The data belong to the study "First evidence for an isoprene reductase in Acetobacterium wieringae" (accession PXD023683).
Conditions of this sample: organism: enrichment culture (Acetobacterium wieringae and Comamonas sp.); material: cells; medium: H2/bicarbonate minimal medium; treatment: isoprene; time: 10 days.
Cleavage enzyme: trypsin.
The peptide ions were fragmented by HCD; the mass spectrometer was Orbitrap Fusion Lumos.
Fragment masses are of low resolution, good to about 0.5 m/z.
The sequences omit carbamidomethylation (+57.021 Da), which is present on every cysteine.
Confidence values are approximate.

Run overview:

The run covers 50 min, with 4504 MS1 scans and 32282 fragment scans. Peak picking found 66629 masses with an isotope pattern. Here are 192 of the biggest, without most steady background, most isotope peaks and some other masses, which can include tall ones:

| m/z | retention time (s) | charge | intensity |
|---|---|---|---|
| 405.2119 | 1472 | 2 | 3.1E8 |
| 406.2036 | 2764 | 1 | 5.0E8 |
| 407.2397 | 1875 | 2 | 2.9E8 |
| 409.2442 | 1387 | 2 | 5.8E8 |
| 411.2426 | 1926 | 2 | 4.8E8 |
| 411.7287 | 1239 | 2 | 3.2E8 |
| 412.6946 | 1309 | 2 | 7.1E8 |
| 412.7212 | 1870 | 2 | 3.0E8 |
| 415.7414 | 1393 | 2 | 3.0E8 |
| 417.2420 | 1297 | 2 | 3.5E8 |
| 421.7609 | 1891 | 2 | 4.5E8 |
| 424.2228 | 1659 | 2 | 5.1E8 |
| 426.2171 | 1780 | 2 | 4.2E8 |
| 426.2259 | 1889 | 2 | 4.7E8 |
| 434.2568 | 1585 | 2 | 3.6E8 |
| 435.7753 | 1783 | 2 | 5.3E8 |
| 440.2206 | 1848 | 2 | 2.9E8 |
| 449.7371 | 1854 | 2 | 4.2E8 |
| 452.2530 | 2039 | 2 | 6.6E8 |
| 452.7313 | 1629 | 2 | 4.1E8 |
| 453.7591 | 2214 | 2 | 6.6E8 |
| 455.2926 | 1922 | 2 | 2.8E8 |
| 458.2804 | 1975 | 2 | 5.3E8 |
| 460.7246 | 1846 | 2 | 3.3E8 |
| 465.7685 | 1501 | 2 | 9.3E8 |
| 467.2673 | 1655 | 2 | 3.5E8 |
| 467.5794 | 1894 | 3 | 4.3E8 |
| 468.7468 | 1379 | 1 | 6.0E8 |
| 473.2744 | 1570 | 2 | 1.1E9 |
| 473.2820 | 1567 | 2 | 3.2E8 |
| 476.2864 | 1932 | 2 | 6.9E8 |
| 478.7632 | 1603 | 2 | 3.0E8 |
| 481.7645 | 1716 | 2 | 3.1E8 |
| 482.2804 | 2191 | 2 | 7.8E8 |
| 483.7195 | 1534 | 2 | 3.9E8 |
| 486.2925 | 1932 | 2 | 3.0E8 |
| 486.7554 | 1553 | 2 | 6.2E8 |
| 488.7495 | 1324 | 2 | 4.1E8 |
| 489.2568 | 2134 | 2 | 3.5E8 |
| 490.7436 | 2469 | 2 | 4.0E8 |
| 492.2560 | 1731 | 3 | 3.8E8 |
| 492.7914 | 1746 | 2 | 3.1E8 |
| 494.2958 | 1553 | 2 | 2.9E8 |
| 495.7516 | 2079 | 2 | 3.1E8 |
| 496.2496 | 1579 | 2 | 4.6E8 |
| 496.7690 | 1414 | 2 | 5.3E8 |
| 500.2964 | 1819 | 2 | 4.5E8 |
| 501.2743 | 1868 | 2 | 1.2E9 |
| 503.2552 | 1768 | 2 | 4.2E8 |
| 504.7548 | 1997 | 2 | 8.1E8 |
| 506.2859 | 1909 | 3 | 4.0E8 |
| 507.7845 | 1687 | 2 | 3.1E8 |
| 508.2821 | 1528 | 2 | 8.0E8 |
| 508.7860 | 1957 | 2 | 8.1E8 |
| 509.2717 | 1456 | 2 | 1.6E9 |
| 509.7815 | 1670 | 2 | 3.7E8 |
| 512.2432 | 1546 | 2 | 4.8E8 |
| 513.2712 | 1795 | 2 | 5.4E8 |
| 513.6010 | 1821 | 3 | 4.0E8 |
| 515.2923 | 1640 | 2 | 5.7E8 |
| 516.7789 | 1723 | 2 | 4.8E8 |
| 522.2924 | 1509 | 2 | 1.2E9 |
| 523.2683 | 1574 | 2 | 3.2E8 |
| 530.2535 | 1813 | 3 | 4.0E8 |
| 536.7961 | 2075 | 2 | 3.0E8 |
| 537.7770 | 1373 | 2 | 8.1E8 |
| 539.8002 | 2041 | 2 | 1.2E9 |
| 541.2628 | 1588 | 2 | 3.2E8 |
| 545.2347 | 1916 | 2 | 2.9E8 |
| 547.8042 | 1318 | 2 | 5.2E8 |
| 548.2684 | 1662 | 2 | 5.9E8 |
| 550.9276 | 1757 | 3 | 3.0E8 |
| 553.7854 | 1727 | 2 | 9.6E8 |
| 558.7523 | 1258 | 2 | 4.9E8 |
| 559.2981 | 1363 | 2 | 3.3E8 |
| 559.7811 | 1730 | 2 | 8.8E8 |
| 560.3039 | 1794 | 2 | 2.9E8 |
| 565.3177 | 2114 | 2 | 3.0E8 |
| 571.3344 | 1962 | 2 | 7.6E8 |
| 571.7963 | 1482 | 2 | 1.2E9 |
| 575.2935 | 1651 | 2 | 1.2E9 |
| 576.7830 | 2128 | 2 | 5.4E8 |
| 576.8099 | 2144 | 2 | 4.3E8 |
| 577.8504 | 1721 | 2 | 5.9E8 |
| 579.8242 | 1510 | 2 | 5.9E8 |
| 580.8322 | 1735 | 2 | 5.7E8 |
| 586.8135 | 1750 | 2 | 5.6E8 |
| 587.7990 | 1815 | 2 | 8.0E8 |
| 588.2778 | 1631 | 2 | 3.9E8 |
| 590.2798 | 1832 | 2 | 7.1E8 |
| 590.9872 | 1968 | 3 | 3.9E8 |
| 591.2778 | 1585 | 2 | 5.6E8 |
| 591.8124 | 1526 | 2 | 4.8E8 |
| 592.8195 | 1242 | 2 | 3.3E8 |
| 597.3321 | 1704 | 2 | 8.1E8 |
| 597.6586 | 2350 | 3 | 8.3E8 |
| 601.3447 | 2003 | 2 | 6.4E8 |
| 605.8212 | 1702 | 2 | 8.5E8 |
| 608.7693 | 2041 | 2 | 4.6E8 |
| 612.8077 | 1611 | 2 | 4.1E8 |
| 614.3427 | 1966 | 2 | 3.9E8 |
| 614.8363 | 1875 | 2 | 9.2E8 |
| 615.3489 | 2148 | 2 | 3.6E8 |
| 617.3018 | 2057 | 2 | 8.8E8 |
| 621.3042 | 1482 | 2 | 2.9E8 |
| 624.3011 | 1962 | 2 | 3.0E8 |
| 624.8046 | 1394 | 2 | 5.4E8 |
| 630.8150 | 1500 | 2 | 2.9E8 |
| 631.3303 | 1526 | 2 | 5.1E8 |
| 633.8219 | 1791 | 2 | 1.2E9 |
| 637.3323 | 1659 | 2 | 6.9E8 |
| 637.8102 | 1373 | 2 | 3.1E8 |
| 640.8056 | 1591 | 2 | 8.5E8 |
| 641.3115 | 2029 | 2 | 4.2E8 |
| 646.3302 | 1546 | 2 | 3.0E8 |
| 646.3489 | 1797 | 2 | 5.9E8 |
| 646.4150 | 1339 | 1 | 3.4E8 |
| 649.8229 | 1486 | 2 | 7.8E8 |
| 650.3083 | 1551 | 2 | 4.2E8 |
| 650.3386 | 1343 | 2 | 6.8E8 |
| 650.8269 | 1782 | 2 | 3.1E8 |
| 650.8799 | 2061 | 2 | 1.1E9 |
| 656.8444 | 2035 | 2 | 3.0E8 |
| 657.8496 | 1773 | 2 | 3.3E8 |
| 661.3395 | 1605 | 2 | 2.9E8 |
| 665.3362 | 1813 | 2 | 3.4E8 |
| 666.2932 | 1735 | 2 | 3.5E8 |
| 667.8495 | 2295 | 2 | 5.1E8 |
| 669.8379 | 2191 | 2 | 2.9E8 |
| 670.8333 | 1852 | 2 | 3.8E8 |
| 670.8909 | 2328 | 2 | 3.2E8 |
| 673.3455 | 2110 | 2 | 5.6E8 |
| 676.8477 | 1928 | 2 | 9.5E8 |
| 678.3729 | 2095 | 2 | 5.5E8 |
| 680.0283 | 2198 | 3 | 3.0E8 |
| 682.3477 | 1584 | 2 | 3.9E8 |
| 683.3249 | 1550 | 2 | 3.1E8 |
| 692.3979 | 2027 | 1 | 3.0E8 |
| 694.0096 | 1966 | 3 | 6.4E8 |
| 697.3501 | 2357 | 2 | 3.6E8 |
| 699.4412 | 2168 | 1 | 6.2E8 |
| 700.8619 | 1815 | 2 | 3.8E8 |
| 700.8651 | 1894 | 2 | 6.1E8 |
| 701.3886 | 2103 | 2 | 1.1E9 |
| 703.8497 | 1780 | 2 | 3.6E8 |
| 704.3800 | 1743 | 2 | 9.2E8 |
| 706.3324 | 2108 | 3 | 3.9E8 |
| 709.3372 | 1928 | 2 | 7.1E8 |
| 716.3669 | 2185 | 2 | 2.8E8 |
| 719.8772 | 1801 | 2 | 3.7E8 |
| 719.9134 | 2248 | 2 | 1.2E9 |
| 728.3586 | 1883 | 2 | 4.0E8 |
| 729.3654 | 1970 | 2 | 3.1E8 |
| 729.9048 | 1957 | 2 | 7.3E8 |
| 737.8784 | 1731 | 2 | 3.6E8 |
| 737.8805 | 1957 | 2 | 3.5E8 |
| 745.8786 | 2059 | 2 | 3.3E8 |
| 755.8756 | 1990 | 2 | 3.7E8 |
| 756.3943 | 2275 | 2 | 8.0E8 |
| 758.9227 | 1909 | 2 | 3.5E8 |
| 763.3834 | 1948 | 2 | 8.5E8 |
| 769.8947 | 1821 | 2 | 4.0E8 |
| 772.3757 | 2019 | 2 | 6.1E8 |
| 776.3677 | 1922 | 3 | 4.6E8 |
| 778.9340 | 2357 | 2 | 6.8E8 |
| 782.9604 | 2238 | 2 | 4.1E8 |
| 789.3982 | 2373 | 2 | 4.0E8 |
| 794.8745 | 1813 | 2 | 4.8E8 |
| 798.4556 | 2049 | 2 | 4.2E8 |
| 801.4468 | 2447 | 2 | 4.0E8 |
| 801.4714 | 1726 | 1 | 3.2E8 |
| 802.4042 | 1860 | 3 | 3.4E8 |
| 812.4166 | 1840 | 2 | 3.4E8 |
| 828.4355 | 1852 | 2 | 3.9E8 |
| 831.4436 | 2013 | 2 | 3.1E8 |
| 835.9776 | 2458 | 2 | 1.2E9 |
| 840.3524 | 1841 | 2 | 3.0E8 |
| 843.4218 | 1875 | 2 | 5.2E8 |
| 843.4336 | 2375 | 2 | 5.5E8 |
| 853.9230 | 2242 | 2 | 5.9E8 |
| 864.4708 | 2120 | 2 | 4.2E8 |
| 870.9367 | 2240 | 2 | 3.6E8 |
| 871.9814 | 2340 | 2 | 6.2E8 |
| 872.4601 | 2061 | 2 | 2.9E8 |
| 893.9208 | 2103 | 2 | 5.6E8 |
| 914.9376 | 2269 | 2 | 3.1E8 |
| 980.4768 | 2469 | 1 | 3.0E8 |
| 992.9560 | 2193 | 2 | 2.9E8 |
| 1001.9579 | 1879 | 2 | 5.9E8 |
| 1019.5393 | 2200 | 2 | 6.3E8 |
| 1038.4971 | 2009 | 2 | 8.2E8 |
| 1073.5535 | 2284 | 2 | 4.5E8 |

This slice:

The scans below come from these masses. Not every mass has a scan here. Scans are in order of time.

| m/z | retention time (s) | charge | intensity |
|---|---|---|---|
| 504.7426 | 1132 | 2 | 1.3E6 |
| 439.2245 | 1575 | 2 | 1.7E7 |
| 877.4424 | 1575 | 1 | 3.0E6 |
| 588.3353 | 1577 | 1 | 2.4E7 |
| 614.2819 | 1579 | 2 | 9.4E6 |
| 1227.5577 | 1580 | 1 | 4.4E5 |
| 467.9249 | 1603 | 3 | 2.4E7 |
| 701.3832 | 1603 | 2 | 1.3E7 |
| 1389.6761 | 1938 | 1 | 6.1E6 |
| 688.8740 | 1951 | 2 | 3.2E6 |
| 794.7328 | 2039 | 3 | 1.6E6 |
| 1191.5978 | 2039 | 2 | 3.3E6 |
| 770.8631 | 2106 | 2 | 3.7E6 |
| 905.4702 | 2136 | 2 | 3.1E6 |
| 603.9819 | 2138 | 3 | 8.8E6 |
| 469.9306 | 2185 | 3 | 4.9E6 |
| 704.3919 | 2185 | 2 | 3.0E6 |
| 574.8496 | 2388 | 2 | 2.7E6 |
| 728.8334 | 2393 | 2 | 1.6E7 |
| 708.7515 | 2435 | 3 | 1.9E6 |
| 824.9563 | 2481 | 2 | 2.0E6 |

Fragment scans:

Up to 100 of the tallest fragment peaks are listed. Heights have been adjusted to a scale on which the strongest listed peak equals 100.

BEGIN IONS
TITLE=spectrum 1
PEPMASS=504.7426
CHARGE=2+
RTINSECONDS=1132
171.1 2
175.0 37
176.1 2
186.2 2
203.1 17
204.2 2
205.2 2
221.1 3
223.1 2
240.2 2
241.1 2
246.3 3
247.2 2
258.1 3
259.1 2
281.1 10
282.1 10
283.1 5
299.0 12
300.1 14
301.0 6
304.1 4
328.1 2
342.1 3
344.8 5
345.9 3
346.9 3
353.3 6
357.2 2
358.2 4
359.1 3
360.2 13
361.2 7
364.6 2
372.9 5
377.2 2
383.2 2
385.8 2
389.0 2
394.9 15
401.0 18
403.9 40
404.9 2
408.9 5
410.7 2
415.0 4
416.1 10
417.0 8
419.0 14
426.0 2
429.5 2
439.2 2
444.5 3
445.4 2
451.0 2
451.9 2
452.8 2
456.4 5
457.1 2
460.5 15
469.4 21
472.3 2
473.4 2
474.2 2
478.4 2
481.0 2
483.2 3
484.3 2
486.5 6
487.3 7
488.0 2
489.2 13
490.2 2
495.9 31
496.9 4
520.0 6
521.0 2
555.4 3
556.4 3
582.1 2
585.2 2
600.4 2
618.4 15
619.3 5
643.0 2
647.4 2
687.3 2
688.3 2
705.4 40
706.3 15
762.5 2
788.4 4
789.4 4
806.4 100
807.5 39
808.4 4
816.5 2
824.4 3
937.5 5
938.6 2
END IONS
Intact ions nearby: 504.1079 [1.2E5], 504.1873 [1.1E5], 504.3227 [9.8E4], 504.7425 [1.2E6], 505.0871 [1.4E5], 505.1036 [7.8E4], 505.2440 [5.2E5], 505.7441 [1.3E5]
Proposed sequence: AMTSEEGKR
Confidence in the match: high, 99%
Peaks accounted for: {"806.4": "y7", "403.9": "y7(2+)", "705.4": "y6", "807.5": "y7 isotope", "175.0": "a2 or y1", "495.9": "precursor-H2O(2+)", "469.4": "y8(2+)", "203.1": "b2", "460.5": "y8-H2O(2+)", "394.9": "y7-H2O(2+)", "618.4": "y5", "489.2": "y4", "360.2": "y3", "937.5": "y8", "619.3": "y5 isotope", "788.4": "y7-H2O", "304.1": "b3", "490.2": "y4 isotope", "938.6": "y8 isotope"}

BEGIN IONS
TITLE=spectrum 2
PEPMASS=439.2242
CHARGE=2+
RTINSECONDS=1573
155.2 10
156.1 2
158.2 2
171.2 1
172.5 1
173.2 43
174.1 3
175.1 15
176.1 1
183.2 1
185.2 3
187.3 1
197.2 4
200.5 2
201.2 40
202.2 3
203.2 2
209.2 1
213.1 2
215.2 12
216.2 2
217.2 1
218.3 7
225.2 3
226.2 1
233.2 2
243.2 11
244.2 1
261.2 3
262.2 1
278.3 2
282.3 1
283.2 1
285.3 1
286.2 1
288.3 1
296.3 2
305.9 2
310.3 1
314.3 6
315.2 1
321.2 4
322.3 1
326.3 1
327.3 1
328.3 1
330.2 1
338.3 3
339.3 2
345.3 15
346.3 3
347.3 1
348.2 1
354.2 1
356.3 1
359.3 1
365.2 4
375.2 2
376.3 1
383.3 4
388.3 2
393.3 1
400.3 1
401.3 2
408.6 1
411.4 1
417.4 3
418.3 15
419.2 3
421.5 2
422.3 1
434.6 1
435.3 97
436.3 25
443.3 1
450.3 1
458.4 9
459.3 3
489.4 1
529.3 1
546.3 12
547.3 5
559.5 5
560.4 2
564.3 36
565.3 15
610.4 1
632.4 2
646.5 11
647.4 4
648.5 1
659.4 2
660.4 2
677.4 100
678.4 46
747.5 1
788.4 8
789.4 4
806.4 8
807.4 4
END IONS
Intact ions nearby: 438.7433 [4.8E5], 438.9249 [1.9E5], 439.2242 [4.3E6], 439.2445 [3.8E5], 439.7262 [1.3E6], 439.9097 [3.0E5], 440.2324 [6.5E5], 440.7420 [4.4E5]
Proposed sequence: AELEPYR
Confidence in the match: fairly high, 90%
Peaks accounted for: {"677.4": "y5", "435.3": "y3", "678.4": "y5 isotope", "173.2": "a2", "201.2": "b2", "564.3": "y4", "436.3": "y3 isotope", "175.1": "y1", "418.3": "y3-NH3", "565.3": "y4 isotope", "546.3": "y4-H2O", "806.4": "y6", "788.4": "y6-H2O", "314.3": "b3", "807.4": "y6 isotope", "321.2": "y2-NH3", "338.3": "y2", "419.2": "y3-NH3 isotope", "659.4": "y5-H2O", "158.2": "y1-NH3"}

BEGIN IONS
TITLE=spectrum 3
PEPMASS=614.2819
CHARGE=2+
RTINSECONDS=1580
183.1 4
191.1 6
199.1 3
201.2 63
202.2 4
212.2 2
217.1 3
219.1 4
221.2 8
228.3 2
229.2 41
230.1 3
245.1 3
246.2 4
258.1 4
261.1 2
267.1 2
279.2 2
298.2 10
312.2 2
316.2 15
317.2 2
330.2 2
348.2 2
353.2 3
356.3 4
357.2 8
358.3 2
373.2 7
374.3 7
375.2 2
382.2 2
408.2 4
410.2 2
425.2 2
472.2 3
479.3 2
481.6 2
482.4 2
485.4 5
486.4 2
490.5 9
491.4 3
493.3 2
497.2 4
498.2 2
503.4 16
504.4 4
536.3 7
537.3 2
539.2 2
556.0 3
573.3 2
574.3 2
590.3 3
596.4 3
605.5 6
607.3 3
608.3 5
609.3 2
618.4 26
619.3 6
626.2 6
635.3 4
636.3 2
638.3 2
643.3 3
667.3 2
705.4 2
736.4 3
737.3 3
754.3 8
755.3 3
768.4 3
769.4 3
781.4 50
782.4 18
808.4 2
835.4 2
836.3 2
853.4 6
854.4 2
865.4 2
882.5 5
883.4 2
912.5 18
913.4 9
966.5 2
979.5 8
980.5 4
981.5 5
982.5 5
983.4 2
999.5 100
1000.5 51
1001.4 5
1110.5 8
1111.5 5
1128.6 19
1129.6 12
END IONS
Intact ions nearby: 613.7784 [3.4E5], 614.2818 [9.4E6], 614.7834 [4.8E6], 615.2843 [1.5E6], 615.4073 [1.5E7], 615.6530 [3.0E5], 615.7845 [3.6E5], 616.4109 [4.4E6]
Proposed sequence: VESMYDEQVK
Confidence in the match: high, 99%
Peaks accounted for: {"999.5": "y8", "201.2": "a2", "1000.5": "y8 isotope", "781.4": "y6", "229.2": "b2", "618.4": "y5", "1128.6": "y9", "782.4": "y6 isotope", "912.5": "y7", "503.4": "y4", "316.2": "b3", "1129.6": "y9 isotope", "298.2": "b3-H2O", "913.4": "y7 isotope", "357.2": "y3-NH3", "1110.5": "y9-H2O", "374.3": "y3", "619.3": "y5 isotope", "485.4": "y4-H2O", "981.5": "y8-H2O", "246.2": "y2", "504.4": "y4 isotope", "356.3": "y3-H2O", "375.2": "y3 isotope", "358.3": "y3-NH3 isotope"}

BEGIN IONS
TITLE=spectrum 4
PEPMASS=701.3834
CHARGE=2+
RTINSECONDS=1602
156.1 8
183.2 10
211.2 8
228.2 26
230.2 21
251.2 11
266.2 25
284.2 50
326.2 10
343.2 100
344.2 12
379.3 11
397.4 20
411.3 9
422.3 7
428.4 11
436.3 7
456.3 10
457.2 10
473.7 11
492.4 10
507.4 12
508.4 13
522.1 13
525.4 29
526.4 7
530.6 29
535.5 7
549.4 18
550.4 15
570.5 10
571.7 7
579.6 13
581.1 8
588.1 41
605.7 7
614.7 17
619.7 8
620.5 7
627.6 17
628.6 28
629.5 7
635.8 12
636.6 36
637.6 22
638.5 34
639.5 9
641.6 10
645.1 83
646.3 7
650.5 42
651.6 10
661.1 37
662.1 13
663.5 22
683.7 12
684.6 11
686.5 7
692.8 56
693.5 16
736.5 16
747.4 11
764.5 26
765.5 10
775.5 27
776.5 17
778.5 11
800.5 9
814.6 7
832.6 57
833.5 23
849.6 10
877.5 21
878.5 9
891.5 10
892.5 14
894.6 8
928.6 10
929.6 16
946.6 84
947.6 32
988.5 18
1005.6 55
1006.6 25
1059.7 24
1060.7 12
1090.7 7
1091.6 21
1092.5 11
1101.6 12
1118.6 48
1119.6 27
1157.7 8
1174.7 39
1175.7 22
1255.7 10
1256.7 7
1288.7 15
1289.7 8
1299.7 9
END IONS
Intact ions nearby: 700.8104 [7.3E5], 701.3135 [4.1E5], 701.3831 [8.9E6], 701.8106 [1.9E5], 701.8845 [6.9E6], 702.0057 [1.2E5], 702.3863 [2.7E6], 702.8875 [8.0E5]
Proposed sequence: INDLNGHLQIHK
Confidence in the match: high, 99%
Peaks accounted for: {"343.2": "b3", "946.6": "y8", "645.1": "y11(2+)", "832.6": "y7", "692.8": "precursor-H2O(2+)", "1005.6": "b9", "284.2": "y2", "1118.6": "b10", "588.1": "y10(2+)", "1174.7": "y10", "638.5": "y5", "947.6": "y8 isotope", "530.6": "y9(2+)", "525.4": "y4", "1119.6": "b10 isotope", "775.5": "y6", "228.2": "b2", "764.5": "b7", "266.2": "y2-H2O", "1006.6": "b9 isotope", "1059.7": "y9", "833.5": "y7 isotope", "1175.7": "y10 isotope", "877.5": "b8", "397.4": "y3", "988.5": "b9-NH3", "776.5": "y6 isotope", "736.5": "a7", "929.6": "y8-NH3", "1288.7": "y11", "1101.6": "b10-NH3", "507.4": "y4-H2O", "1060.7": "y9 isotope", "747.4": "b7-NH3", "428.4": "a4", "379.3": "y3-H2O", "1255.7": "b11", "765.5": "b7 isotope", "326.2": "b3-NH3", "456.3": "b4", "849.6": "a8", "570.5": "b5", "639.5": "y5 isotope", "878.5": "b8 isotope", "1157.7": "y10-NH3", "211.2": "b2-NH3", "1289.7": "y11 isotope", "814.6": "y7-H2O", "1256.7": "b11 isotope", "526.4": "y4 isotope", "1090.7": "a10"}

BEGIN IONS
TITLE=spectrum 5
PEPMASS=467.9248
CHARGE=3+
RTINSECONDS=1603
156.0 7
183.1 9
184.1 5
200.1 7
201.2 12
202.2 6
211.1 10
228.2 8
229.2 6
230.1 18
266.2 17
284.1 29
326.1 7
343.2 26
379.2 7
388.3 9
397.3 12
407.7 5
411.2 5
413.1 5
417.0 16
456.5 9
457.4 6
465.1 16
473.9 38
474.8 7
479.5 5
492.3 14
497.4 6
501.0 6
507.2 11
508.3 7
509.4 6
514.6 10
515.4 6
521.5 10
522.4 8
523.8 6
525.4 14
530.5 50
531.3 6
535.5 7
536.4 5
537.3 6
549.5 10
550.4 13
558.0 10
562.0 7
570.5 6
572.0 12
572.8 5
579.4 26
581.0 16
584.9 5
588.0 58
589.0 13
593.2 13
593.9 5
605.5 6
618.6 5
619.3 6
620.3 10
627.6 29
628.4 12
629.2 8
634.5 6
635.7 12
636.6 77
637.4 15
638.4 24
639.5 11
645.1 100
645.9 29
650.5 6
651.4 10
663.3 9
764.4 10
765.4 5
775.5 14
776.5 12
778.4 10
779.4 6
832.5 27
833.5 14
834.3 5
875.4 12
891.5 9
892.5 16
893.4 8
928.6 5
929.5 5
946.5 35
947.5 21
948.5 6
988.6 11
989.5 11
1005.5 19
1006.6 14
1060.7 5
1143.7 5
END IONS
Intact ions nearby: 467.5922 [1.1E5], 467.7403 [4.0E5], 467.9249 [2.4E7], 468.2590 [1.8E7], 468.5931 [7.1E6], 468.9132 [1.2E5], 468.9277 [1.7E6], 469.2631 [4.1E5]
The same neutral mass as scan 4, at another charge and at about the same time. The peaks in common include scan 4's y4, y5, y6, y7, y8, y9(2+), y10(2+) and y11(2+).
Proposed sequence: INDLNGHLQIHK
Confidence in the match: high, 99%
Peaks accounted for: {"645.1": "y11(2+)", "588.0": "y10(2+)", "530.5": "y9(2+)", "473.9": "y8(2+)", "946.5": "y8", "284.1": "y2", "832.5": "y7", "343.2": "b3", "638.4": "y5", "947.5": "y8 isotope", "1005.5": "b9", "266.2": "y2-H2O", "417.0": "y7(2+)", "1006.6": "b9 isotope", "525.4": "y4", "775.5": "y6", "833.5": "y7 isotope", "397.3": "y3", "639.5": "y5 isotope", "211.1": "b2-NH3", "764.4": "b7", "388.3": "y6(2+)", "228.2": "b2", "326.1": "b3-NH3", "200.1": "a2", "570.5": "b5", "929.5": "y8-NH3", "765.4": "b7 isotope"}

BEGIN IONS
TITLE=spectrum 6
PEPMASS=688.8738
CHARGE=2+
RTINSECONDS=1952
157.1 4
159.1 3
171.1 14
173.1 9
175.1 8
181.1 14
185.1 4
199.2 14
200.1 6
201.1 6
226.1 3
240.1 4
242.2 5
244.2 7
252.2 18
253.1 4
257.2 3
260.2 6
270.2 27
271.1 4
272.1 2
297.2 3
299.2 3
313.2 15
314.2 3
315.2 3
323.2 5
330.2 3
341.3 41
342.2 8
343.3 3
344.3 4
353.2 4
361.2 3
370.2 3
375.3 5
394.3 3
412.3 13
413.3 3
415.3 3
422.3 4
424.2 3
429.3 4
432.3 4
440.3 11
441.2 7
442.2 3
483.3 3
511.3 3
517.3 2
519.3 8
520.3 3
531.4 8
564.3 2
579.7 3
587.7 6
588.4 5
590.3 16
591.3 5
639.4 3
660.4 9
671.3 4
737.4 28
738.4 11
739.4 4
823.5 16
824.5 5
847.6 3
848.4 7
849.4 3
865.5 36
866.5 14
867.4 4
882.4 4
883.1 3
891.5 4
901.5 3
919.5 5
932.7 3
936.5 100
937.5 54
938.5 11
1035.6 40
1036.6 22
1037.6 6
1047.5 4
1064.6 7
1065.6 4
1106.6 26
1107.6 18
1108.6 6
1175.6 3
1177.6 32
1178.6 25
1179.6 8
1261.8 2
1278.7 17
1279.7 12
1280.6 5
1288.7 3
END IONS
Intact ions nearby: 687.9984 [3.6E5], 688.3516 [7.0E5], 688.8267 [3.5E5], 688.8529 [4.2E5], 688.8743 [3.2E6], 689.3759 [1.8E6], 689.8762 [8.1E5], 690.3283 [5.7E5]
Proposed sequence: LAQQLYEGVDIK
Confidence in the match: high, 98%
Peaks accounted for: {"936.5": "y8", "937.5": "y8 isotope", "823.5": "y7", "313.2": "b3", "412.3": "y7(2+)", "660.4": "y6", "531.4": "y5", "1064.6": "y9", "260.2": "y2", "242.2": "y2-H2O", "824.5": "y7 isotope", "375.3": "y3", "919.5": "y8-NH3", "1065.6": "y9 isotope", "185.1": "b2", "1047.5": "y9-NH3", "157.1": "a2", "1175.6": "y10-NH3", "424.2": "b4-NH3"}

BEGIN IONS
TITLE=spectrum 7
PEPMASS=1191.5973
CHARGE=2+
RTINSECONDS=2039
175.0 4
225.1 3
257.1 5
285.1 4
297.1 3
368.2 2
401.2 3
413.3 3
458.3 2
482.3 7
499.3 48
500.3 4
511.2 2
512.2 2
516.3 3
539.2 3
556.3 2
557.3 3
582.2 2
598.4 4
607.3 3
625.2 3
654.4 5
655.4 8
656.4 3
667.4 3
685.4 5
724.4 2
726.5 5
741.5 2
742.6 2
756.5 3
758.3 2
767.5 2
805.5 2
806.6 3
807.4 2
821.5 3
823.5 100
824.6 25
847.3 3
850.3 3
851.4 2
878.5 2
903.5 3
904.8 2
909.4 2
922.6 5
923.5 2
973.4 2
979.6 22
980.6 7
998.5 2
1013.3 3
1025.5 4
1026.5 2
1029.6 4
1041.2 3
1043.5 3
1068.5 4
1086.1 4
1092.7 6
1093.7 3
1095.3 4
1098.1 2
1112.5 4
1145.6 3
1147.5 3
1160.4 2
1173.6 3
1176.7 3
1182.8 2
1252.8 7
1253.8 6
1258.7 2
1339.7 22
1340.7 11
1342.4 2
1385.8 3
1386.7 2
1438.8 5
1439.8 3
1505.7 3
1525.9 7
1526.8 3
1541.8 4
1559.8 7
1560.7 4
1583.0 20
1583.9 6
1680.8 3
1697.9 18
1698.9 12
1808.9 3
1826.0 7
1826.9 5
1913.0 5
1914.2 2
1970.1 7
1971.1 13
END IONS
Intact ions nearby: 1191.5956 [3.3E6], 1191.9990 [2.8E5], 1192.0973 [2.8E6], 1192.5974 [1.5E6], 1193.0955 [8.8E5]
Proposed sequence: GAGVQGSQN[Deamidated]GSVSCIGVPAGVPGGIR
Confidence in the match: fairly high, 95%
Peaks accounted for: {"823.5": "y9", "499.3": "y5", "824.6": "y9 isotope", "979.6": "y11", "1339.7": "y14", "1583.0": "y17", "1697.9": "y18", "1698.9": "y18 isotope", "1340.7": "y14 isotope", "655.4": "y7", "980.6": "y11 isotope", "1970.1": "y21", "1826.0": "y19", "1252.8": "y13", "1559.8": "b17", "482.3": "y5-NH3", "1525.9": "y16", "1092.7": "y12", "1253.8": "y13 isotope", "1583.9": "y17 isotope", "922.6": "y10", "1438.8": "y15", "685.4": "b8", "726.5": "y8", "1826.9": "y19 isotope", "1913.0": "y20", "500.3": "y5 isotope", "175.0": "y1", "1560.7": "b17 isotope", "1541.8": "b17-H2O", "1112.5": "b13-H2O", "285.1": "b4", "598.4": "y6", "1025.5": "b12-H2O", "1526.8": "y16 isotope", "539.2": "b7-H2O", "1439.8": "y15 isotope", "806.6": "y9-NH3", "1808.9": "y19-NH3", "1043.5": "b12", "667.4": "b8-H2O", "413.3": "b5", "557.3": "b7", "1093.7": "y12 isotope", "656.4": "y7 isotope", "923.5": "y10 isotope", "1914.2": "y20 isotope", "805.5": "y9-H2O", "1182.8": "precursor-H2O(2+)", "807.4": "y9-NH3 isotope"}

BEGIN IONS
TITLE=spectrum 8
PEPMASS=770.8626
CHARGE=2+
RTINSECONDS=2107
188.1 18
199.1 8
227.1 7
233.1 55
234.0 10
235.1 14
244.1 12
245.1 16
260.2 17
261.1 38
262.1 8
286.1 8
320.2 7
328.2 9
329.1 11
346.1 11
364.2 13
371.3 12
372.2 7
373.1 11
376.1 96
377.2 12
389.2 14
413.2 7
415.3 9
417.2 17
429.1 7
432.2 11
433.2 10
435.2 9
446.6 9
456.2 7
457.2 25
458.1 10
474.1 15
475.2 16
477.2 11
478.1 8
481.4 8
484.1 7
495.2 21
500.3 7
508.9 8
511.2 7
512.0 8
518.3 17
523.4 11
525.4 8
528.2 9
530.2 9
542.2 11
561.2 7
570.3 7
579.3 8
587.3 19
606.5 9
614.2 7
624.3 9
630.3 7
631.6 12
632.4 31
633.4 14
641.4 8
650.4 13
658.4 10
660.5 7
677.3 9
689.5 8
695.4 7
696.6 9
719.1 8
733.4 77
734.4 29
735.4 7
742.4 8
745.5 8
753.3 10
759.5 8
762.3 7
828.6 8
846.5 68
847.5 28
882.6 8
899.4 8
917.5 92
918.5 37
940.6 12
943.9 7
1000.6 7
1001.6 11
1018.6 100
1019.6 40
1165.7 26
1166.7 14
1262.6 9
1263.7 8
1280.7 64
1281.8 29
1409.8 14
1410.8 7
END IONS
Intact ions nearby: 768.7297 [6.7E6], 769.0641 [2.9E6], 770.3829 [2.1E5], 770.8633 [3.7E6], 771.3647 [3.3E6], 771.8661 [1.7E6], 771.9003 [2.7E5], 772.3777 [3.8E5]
Proposed sequence: MEDFTALTNEELK
Confidence in the match: high, 99%
Peaks accounted for: {"1018.6": "y9", "376.1": "b3", "917.5": "y8", "733.4": "y6", "846.5": "y7", "1280.7": "y11", "233.1": "a2", "1019.6": "y9 isotope", "261.1": "b2", "918.5": "y8 isotope", "632.4": "y5", "734.4": "y6 isotope", "1281.8": "y11 isotope", "847.5": "y7 isotope", "1165.7": "y10", "495.2": "a4", "518.3": "y4", "260.2": "y2", "633.4": "y5 isotope", "1166.7": "y10 isotope", "1409.8": "y12", "389.2": "y3", "377.2": "b3 isotope", "1001.6": "y9-NH3", "523.4": "b4", "677.3": "b6-H2O", "624.3": "b5", "828.6": "y7-H2O", "500.3": "y4-H2O", "695.4": "b6", "1000.6": "y9-H2O", "1410.8": "y12 isotope"}

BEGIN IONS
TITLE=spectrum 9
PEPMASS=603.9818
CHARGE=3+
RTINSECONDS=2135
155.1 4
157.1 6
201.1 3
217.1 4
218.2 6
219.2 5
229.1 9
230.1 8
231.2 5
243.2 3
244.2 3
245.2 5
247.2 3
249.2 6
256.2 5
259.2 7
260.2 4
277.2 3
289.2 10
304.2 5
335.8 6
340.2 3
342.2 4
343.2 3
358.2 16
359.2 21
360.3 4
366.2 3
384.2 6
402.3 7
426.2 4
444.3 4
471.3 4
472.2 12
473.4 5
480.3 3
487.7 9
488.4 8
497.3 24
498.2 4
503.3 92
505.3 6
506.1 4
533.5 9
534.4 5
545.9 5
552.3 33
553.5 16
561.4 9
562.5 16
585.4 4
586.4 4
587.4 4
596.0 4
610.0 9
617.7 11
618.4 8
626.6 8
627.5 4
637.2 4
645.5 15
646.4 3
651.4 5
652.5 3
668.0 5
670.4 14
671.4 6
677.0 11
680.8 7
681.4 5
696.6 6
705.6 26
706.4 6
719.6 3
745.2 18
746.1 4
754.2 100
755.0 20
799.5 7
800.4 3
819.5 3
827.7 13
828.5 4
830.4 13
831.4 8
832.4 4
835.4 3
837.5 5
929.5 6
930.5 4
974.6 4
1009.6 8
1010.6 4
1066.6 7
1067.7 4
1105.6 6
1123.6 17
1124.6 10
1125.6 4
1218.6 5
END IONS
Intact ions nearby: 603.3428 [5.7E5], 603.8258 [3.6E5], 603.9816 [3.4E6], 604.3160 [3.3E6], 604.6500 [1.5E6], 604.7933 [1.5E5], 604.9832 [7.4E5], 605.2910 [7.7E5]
Proposed sequence: GVFPGTQGGPLEHMIAAK
Confidence in the match: high, 99%
Peaks accounted for: {"754.2": "y15(2+)", "503.3": "y15(3+)", "552.3": "y16(3+)", "705.6": "y14(2+)", "1123.6": "y11", "562.5": "y11(2+)", "670.4": "y6", "827.7": "y16(2+)", "677.0": "y13(2+)", "1124.6": "y11 isotope", "289.2": "y3", "533.5": "y5", "1009.6": "y9", "799.5": "y7", "1066.6": "y10", "402.3": "y4", "505.3": "y9(2+)", "157.1": "b2", "671.4": "y6 isotope", "218.2": "y2", "304.2": "b3", "1010.6": "y9 isotope", "1067.7": "y10 isotope", "800.4": "y7 isotope"}

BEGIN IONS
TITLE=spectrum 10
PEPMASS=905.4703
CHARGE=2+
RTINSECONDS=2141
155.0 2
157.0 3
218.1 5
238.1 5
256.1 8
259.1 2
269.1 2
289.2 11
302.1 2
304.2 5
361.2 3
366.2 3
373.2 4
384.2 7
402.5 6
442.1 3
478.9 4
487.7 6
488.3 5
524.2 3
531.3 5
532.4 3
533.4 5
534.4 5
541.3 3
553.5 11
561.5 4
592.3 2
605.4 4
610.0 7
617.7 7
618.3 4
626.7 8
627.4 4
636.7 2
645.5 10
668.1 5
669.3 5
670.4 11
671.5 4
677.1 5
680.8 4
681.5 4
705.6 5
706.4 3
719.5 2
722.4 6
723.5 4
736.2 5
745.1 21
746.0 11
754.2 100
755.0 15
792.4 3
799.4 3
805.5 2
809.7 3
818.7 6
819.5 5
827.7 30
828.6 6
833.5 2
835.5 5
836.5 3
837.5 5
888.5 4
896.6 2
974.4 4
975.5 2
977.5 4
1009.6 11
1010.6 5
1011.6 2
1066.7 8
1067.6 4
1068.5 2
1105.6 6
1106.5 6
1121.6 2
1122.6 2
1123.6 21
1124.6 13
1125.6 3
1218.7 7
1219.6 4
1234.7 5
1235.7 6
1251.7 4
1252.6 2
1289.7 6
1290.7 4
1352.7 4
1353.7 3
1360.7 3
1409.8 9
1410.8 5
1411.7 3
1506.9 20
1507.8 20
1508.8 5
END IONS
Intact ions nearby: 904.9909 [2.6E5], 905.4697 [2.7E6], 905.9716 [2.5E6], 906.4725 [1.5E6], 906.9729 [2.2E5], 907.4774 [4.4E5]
Same neutral mass as scan 9, at another charge and at about the same time. Recurring here: scan 9's y4, y5, y7, y9, y10, y11, y15(2+) and y16(2+).
Proposed sequence: GVFPGTQGGPLEHMIAAK
Confidence in the match: high, 99%
Peaks accounted for: {"754.2": "y15(2+)", "827.7": "y16(2+)", "1123.6": "y11", "745.1": "y15-H2O(2+)", "1506.9": "y15", "1507.8": "y15 isotope", "1124.6": "y11 isotope", "289.2": "y3", "553.5": "y11-H2O(2+)", "670.4": "y6 or b7-NH3", "1009.6": "y9", "1409.8": "y14", "1066.7": "y10", "626.7": "y12(2+)", "402.5": "y4", "1105.6": "y11-H2O", "1234.7": "y12-NH3", "304.2": "b3", "533.4": "y5", "1410.8": "y14 isotope", "1010.6": "y9 isotope", "531.3": "a6", "218.1": "y2", "669.3": "b7-H2O", "1251.7": "y12", "1352.7": "y13", "373.2": "a4", "1067.6": "y10 isotope", "799.4": "y7", "1353.7": "y13 isotope", "541.3": "b6-H2O", "1252.6": "y12 isotope", "1011.6": "b11"}

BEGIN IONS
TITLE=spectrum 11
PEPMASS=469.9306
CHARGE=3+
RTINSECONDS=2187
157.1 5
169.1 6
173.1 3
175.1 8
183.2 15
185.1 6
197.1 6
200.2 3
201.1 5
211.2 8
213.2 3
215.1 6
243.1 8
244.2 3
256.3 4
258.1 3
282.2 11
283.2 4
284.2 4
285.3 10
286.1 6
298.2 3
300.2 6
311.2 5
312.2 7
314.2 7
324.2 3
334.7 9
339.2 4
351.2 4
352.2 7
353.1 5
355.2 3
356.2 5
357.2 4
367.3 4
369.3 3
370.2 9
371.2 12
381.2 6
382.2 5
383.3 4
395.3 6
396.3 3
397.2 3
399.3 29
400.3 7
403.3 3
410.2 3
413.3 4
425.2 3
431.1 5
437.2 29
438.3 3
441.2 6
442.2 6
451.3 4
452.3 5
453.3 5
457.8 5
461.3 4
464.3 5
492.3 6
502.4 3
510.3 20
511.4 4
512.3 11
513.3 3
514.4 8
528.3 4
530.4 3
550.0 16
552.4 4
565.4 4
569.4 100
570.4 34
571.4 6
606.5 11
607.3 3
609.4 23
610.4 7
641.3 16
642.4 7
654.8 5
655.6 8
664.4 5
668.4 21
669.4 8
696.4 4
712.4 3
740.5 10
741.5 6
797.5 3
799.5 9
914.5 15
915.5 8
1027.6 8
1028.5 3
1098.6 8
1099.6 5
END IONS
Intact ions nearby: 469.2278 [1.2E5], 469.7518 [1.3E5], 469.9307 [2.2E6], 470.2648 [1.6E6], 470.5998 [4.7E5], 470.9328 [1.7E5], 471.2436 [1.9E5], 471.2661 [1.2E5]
Proposed sequence: VPLALDMVGLSHR
Confidence in the match: high, 99%
Peaks accounted for: {"569.4": "y5", "570.4": "y5 isotope", "437.2": "y12(3+)", "399.3": "y3", "609.4": "b6", "668.4": "y6", "550.0": "y10(2+)", "914.5": "y8", "371.2": "b7(2+)", "512.3": "y4", "282.2": "a3", "606.5": "y11(2+)", "285.3": "y5(2+)", "740.5": "b7", "799.5": "y7", "334.7": "y6(2+)", "1098.6": "y10", "175.1": "y1", "514.4": "y9(2+)", "915.5": "y8 isotope", "1027.6": "y9", "669.4": "y6 isotope", "312.2": "y2", "610.4": "b6 isotope", "169.1": "a2", "197.1": "b2", "741.5": "b7 isotope", "457.8": "y8(2+)", "1099.6": "y10 isotope", "552.4": "y5-NH3", "513.3": "y4 isotope", "1028.5": "y9 isotope"}

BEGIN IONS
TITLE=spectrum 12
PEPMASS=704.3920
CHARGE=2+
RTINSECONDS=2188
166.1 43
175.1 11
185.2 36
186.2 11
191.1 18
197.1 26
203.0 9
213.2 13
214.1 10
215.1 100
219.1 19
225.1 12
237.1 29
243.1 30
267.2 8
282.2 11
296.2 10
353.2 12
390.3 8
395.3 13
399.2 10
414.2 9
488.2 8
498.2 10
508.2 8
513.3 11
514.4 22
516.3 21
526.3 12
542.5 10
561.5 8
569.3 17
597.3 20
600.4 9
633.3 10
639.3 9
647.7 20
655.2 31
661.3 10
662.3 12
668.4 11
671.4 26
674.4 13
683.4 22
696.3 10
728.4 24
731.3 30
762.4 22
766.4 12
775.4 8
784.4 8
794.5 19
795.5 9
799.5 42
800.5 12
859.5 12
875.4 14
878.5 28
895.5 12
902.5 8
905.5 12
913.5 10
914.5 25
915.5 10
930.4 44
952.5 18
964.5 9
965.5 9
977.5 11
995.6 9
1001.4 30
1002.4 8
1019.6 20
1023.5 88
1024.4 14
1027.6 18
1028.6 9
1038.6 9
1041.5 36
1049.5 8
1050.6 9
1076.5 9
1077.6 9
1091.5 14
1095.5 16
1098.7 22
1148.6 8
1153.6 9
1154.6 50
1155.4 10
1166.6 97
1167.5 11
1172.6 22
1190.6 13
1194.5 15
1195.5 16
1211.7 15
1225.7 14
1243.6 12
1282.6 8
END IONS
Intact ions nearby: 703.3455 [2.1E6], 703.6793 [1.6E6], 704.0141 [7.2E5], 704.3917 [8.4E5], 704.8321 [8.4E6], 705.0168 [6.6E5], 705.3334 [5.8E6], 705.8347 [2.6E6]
Same neutral mass as scan 11, at another charge and at about the same time. Recurring here: scan 11's y3, y5, y6, y7, y8, y9, y9(2+) and y10.
Proposed sequence: VPLALDMVGLSHR
Confidence in the match: fairly high, 90%
Peaks accounted for: {"799.5": "y7", "655.2": "y12(2+)", "878.5": "b9-H2O", "197.1": "b2", "914.5": "y8", "514.4": "y9(2+)", "1098.7": "y10", "1027.6": "y9", "569.3": "y5", "1211.7": "y11", "353.2": "a4", "800.5": "y7 isotope", "175.1": "y1", "668.4": "y6", "282.2": "a3", "399.2": "y3", "915.5": "y8 isotope", "1028.6": "y9 isotope"}

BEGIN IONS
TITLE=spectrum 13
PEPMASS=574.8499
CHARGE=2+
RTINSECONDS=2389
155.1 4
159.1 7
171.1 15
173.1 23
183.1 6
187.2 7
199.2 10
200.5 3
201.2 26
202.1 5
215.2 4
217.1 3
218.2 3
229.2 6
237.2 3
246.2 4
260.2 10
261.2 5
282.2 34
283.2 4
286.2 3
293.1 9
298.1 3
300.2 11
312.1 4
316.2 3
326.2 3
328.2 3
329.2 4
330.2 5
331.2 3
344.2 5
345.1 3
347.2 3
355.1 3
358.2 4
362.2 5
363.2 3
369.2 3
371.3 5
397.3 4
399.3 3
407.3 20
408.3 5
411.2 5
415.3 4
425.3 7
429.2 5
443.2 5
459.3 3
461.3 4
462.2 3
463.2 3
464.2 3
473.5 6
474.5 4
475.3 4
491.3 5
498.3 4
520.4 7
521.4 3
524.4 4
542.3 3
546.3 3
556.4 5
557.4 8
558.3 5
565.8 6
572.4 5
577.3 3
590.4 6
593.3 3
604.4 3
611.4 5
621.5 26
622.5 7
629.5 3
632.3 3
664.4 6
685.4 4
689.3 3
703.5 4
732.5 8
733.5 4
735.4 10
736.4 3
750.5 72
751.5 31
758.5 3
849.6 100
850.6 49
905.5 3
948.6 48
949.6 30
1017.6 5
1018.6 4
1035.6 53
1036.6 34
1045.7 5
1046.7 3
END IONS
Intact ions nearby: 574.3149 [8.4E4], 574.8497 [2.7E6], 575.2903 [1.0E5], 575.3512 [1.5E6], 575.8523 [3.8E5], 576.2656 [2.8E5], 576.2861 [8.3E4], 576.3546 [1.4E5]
Proposed sequence: LSVVETIFLK
Confidence in the match: high, 99%
Peaks accounted for: {"849.6": "y7", "750.5": "y6", "1035.6": "y9", "850.6": "y7 isotope", "948.6": "y8", "282.2": "b3-H2O", "1036.6": "y9 isotope", "751.5": "y6 isotope", "949.6": "y8 isotope", "201.2": "b2", "621.5": "y5", "173.1": "a2", "407.3": "y3", "300.2": "b3", "260.2": "y2", "732.5": "y6-H2O", "520.4": "y4", "622.5": "y5 isotope", "183.1": "b2-H2O", "371.3": "a4", "408.3": "y3 isotope", "611.4": "b6-H2O", "1017.6": "y9-H2O", "399.3": "b4", "521.4": "y4 isotope", "604.4": "y5-NH3"}

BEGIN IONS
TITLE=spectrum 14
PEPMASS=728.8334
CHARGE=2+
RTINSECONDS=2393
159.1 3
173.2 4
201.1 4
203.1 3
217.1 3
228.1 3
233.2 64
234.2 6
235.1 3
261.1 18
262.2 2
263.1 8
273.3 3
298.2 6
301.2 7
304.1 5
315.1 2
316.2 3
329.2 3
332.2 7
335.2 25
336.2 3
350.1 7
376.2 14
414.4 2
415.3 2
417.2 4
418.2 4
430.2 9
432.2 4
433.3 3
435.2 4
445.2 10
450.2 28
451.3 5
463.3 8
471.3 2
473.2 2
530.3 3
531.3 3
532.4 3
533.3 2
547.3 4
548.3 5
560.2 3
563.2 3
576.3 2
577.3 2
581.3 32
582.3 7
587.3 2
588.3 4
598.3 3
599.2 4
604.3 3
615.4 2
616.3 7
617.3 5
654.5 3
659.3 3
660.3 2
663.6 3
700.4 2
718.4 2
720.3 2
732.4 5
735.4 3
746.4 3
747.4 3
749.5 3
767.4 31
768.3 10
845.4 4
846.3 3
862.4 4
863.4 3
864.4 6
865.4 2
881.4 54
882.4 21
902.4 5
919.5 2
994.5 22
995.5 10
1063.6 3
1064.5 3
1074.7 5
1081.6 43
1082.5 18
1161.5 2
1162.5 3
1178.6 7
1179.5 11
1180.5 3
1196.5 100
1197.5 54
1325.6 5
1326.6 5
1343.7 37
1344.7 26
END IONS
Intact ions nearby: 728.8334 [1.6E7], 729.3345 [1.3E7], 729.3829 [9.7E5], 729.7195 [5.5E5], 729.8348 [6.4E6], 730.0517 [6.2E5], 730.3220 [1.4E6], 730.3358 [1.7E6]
Proposed sequence: IFDSLNWMDGMK
Confidence in the match: high, 99%
Peaks accounted for: {"1196.5": "y10", "233.2": "a2", "1197.5": "y10 isotope", "881.4": "y7", "1081.6": "y9", "1343.7": "y11", "581.3": "y5", "767.4": "y6", "450.2": "y4", "1344.7": "y11 isotope", "335.2": "y3", "994.5": "y8", "882.4": "y7 isotope", "261.1": "b2 or y2-NH3", "1082.5": "y9 isotope", "376.2": "b3", "1179.5": "b10", "445.2": "b4-H2O", "768.3": "y6 isotope", "995.5": "y8 isotope", "463.3": "b4", "582.3": "y5 isotope", "1178.6": "y10-H2O", "864.4": "y7-NH3", "451.3": "y4 isotope", "548.3": "a5", "1326.6": "y11-NH3", "1325.6": "y11-H2O", "435.2": "a4", "1180.5": "b10 isotope", "563.2": "y5-H2O", "159.1": "W immonium", "1064.5": "y9-NH3", "1162.5": "b10-NH3", "1063.6": "y9-H2O", "865.4": "y7-NH3 isotope", "576.3": "b5", "1161.5": "b10-H2O"}

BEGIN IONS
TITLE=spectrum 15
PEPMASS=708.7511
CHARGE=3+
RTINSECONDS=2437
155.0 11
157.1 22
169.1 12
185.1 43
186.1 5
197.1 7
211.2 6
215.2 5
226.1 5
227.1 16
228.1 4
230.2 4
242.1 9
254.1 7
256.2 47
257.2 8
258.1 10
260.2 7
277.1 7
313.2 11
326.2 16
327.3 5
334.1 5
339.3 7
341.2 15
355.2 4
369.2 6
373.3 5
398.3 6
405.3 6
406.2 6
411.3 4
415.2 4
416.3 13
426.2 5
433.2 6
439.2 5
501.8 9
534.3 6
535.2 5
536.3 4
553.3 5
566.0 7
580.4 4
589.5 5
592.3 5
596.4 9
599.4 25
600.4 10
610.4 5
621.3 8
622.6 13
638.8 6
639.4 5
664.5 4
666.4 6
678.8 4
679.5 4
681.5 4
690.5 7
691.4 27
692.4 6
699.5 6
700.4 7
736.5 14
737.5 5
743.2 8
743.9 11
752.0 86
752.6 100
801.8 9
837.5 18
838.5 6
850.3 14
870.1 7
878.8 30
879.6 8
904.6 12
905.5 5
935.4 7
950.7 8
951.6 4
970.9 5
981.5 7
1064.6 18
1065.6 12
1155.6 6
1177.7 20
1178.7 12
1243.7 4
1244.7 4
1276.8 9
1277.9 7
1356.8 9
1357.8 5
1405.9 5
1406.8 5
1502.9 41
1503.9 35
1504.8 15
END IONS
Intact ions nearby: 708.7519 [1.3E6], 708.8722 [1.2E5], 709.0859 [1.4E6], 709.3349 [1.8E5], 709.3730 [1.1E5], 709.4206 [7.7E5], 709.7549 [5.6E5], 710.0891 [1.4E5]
Proposed sequence: LAAIGPVPEVLNLTHPELIK
Confidence in the match: high, 99%
Peaks accounted for: {"752.0": "y13(2+)", "256.2": "b3", "185.1": "b2", "1502.9": "y13", "1503.9": "y13 isotope", "878.8": "y16(2+)", "691.4": "a8", "599.4": "y5", "157.1": "a2", "1177.7": "y10", "837.5": "y7", "1064.6": "y9", "341.2": "a4", "736.5": "y6", "850.3": "y15(2+)", "1178.7": "y10 isotope", "1065.6": "y9 isotope", "600.4": "y5 isotope", "501.8": "y13(3+)", "1276.8": "y11", "801.8": "y14(2+)", "242.1": "y2-H2O", "950.7": "y8", "1277.9": "y11 isotope", "260.2": "y2", "398.3": "a5", "838.5": "y7 isotope", "369.2": "b4", "426.2": "b5", "373.3": "y3", "1405.9": "y12", "737.5": "y6 isotope", "1406.8": "y12 isotope", "589.5": "y10(2+)", "951.6": "y8 isotope", "355.2": "y3-H2O"}

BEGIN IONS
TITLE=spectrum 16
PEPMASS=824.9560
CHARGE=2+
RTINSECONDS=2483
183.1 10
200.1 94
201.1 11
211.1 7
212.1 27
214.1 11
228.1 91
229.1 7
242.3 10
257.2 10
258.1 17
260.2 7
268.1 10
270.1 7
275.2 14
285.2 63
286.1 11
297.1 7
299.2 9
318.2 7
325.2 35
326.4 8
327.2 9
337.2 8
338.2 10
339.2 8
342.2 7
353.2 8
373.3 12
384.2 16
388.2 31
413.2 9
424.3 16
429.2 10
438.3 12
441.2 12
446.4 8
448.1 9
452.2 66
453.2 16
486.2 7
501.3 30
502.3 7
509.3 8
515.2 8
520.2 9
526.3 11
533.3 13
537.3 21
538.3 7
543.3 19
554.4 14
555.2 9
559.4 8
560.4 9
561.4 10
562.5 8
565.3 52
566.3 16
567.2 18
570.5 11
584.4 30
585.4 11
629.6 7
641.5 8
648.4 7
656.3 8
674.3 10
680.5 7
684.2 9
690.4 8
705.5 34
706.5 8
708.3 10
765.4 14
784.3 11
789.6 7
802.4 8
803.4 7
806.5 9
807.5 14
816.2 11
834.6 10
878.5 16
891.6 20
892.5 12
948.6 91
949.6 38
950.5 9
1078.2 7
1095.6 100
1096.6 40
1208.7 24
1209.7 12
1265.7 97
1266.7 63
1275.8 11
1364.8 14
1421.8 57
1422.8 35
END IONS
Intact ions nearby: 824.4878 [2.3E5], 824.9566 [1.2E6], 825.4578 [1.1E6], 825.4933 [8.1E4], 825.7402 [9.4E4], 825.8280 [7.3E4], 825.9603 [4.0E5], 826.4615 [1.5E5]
Proposed sequence: NIGVGLFGGEGFILQK
Confidence in the match: high, 98%
Peaks accounted for: {"1095.6": "y10", "1265.7": "y12", "200.1": "a2", "228.1": "b2", "948.6": "y9", "1266.7": "y12 isotope", "285.2": "b3", "1421.8": "y14", "1096.6": "y10 isotope", "949.6": "y9 isotope", "1422.8": "y14 isotope", "705.5": "y6", "388.2": "y3", "501.3": "y4", "1208.7": "y11", "537.3": "b6-NH3", "891.6": "y8", "424.3": "b5-NH3", "384.2": "b4", "1364.8": "y13", "554.4": "b6", "275.2": "y2", "892.5": "y8 isotope", "1209.7": "y11 isotope", "441.2": "b5", "526.3": "a6", "816.2": "precursor-H2O(2+)", "268.1": "b3-NH3", "834.6": "y7", "257.2": "a3 or y2-H2O", "413.2": "a5", "706.5": "y6 isotope", "446.4": "y8(2+)", "648.4": "y5", "502.3": "y4 isotope", "211.1": "b2-NH3", "538.3": "b6-NH3 isotope"}

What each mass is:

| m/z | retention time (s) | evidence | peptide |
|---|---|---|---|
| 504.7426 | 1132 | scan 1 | AMTSEEGKR |
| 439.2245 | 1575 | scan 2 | AELEPYR |
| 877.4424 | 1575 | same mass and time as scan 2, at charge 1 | AELEPYR |
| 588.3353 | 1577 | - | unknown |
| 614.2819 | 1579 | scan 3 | VESMYDEQVK |
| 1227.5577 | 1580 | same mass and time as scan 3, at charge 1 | VESMYDEQVK |
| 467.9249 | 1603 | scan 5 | INDLNGHLQIHK |
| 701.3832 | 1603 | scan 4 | INDLNGHLQIHK |
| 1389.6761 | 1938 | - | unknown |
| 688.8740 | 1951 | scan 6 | LAQQLYEGVDIK |
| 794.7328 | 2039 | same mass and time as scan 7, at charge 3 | GAGVQGSQN[Deamidated]GSVSCIGVPAGVPGGIR |
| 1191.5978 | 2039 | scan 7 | GAGVQGSQN[Deamidated]GSVSCIGVPAGVPGGIR |
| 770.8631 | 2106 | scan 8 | MEDFTALTNEELK |
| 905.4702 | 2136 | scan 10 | GVFPGTQGGPLEHMIAAK |
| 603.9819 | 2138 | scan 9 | GVFPGTQGGPLEHMIAAK |
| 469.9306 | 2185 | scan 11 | VPLALDMVGLSHR |
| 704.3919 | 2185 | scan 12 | VPLALDMVGLSHR |
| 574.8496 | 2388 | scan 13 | LSVVETIFLK |
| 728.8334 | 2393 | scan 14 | IFDSLNWMDGMK |
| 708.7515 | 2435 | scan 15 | LAAIGPVPEVLNLTHPELIK |
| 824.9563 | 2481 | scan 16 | NIGVGLFGGEGFILQK |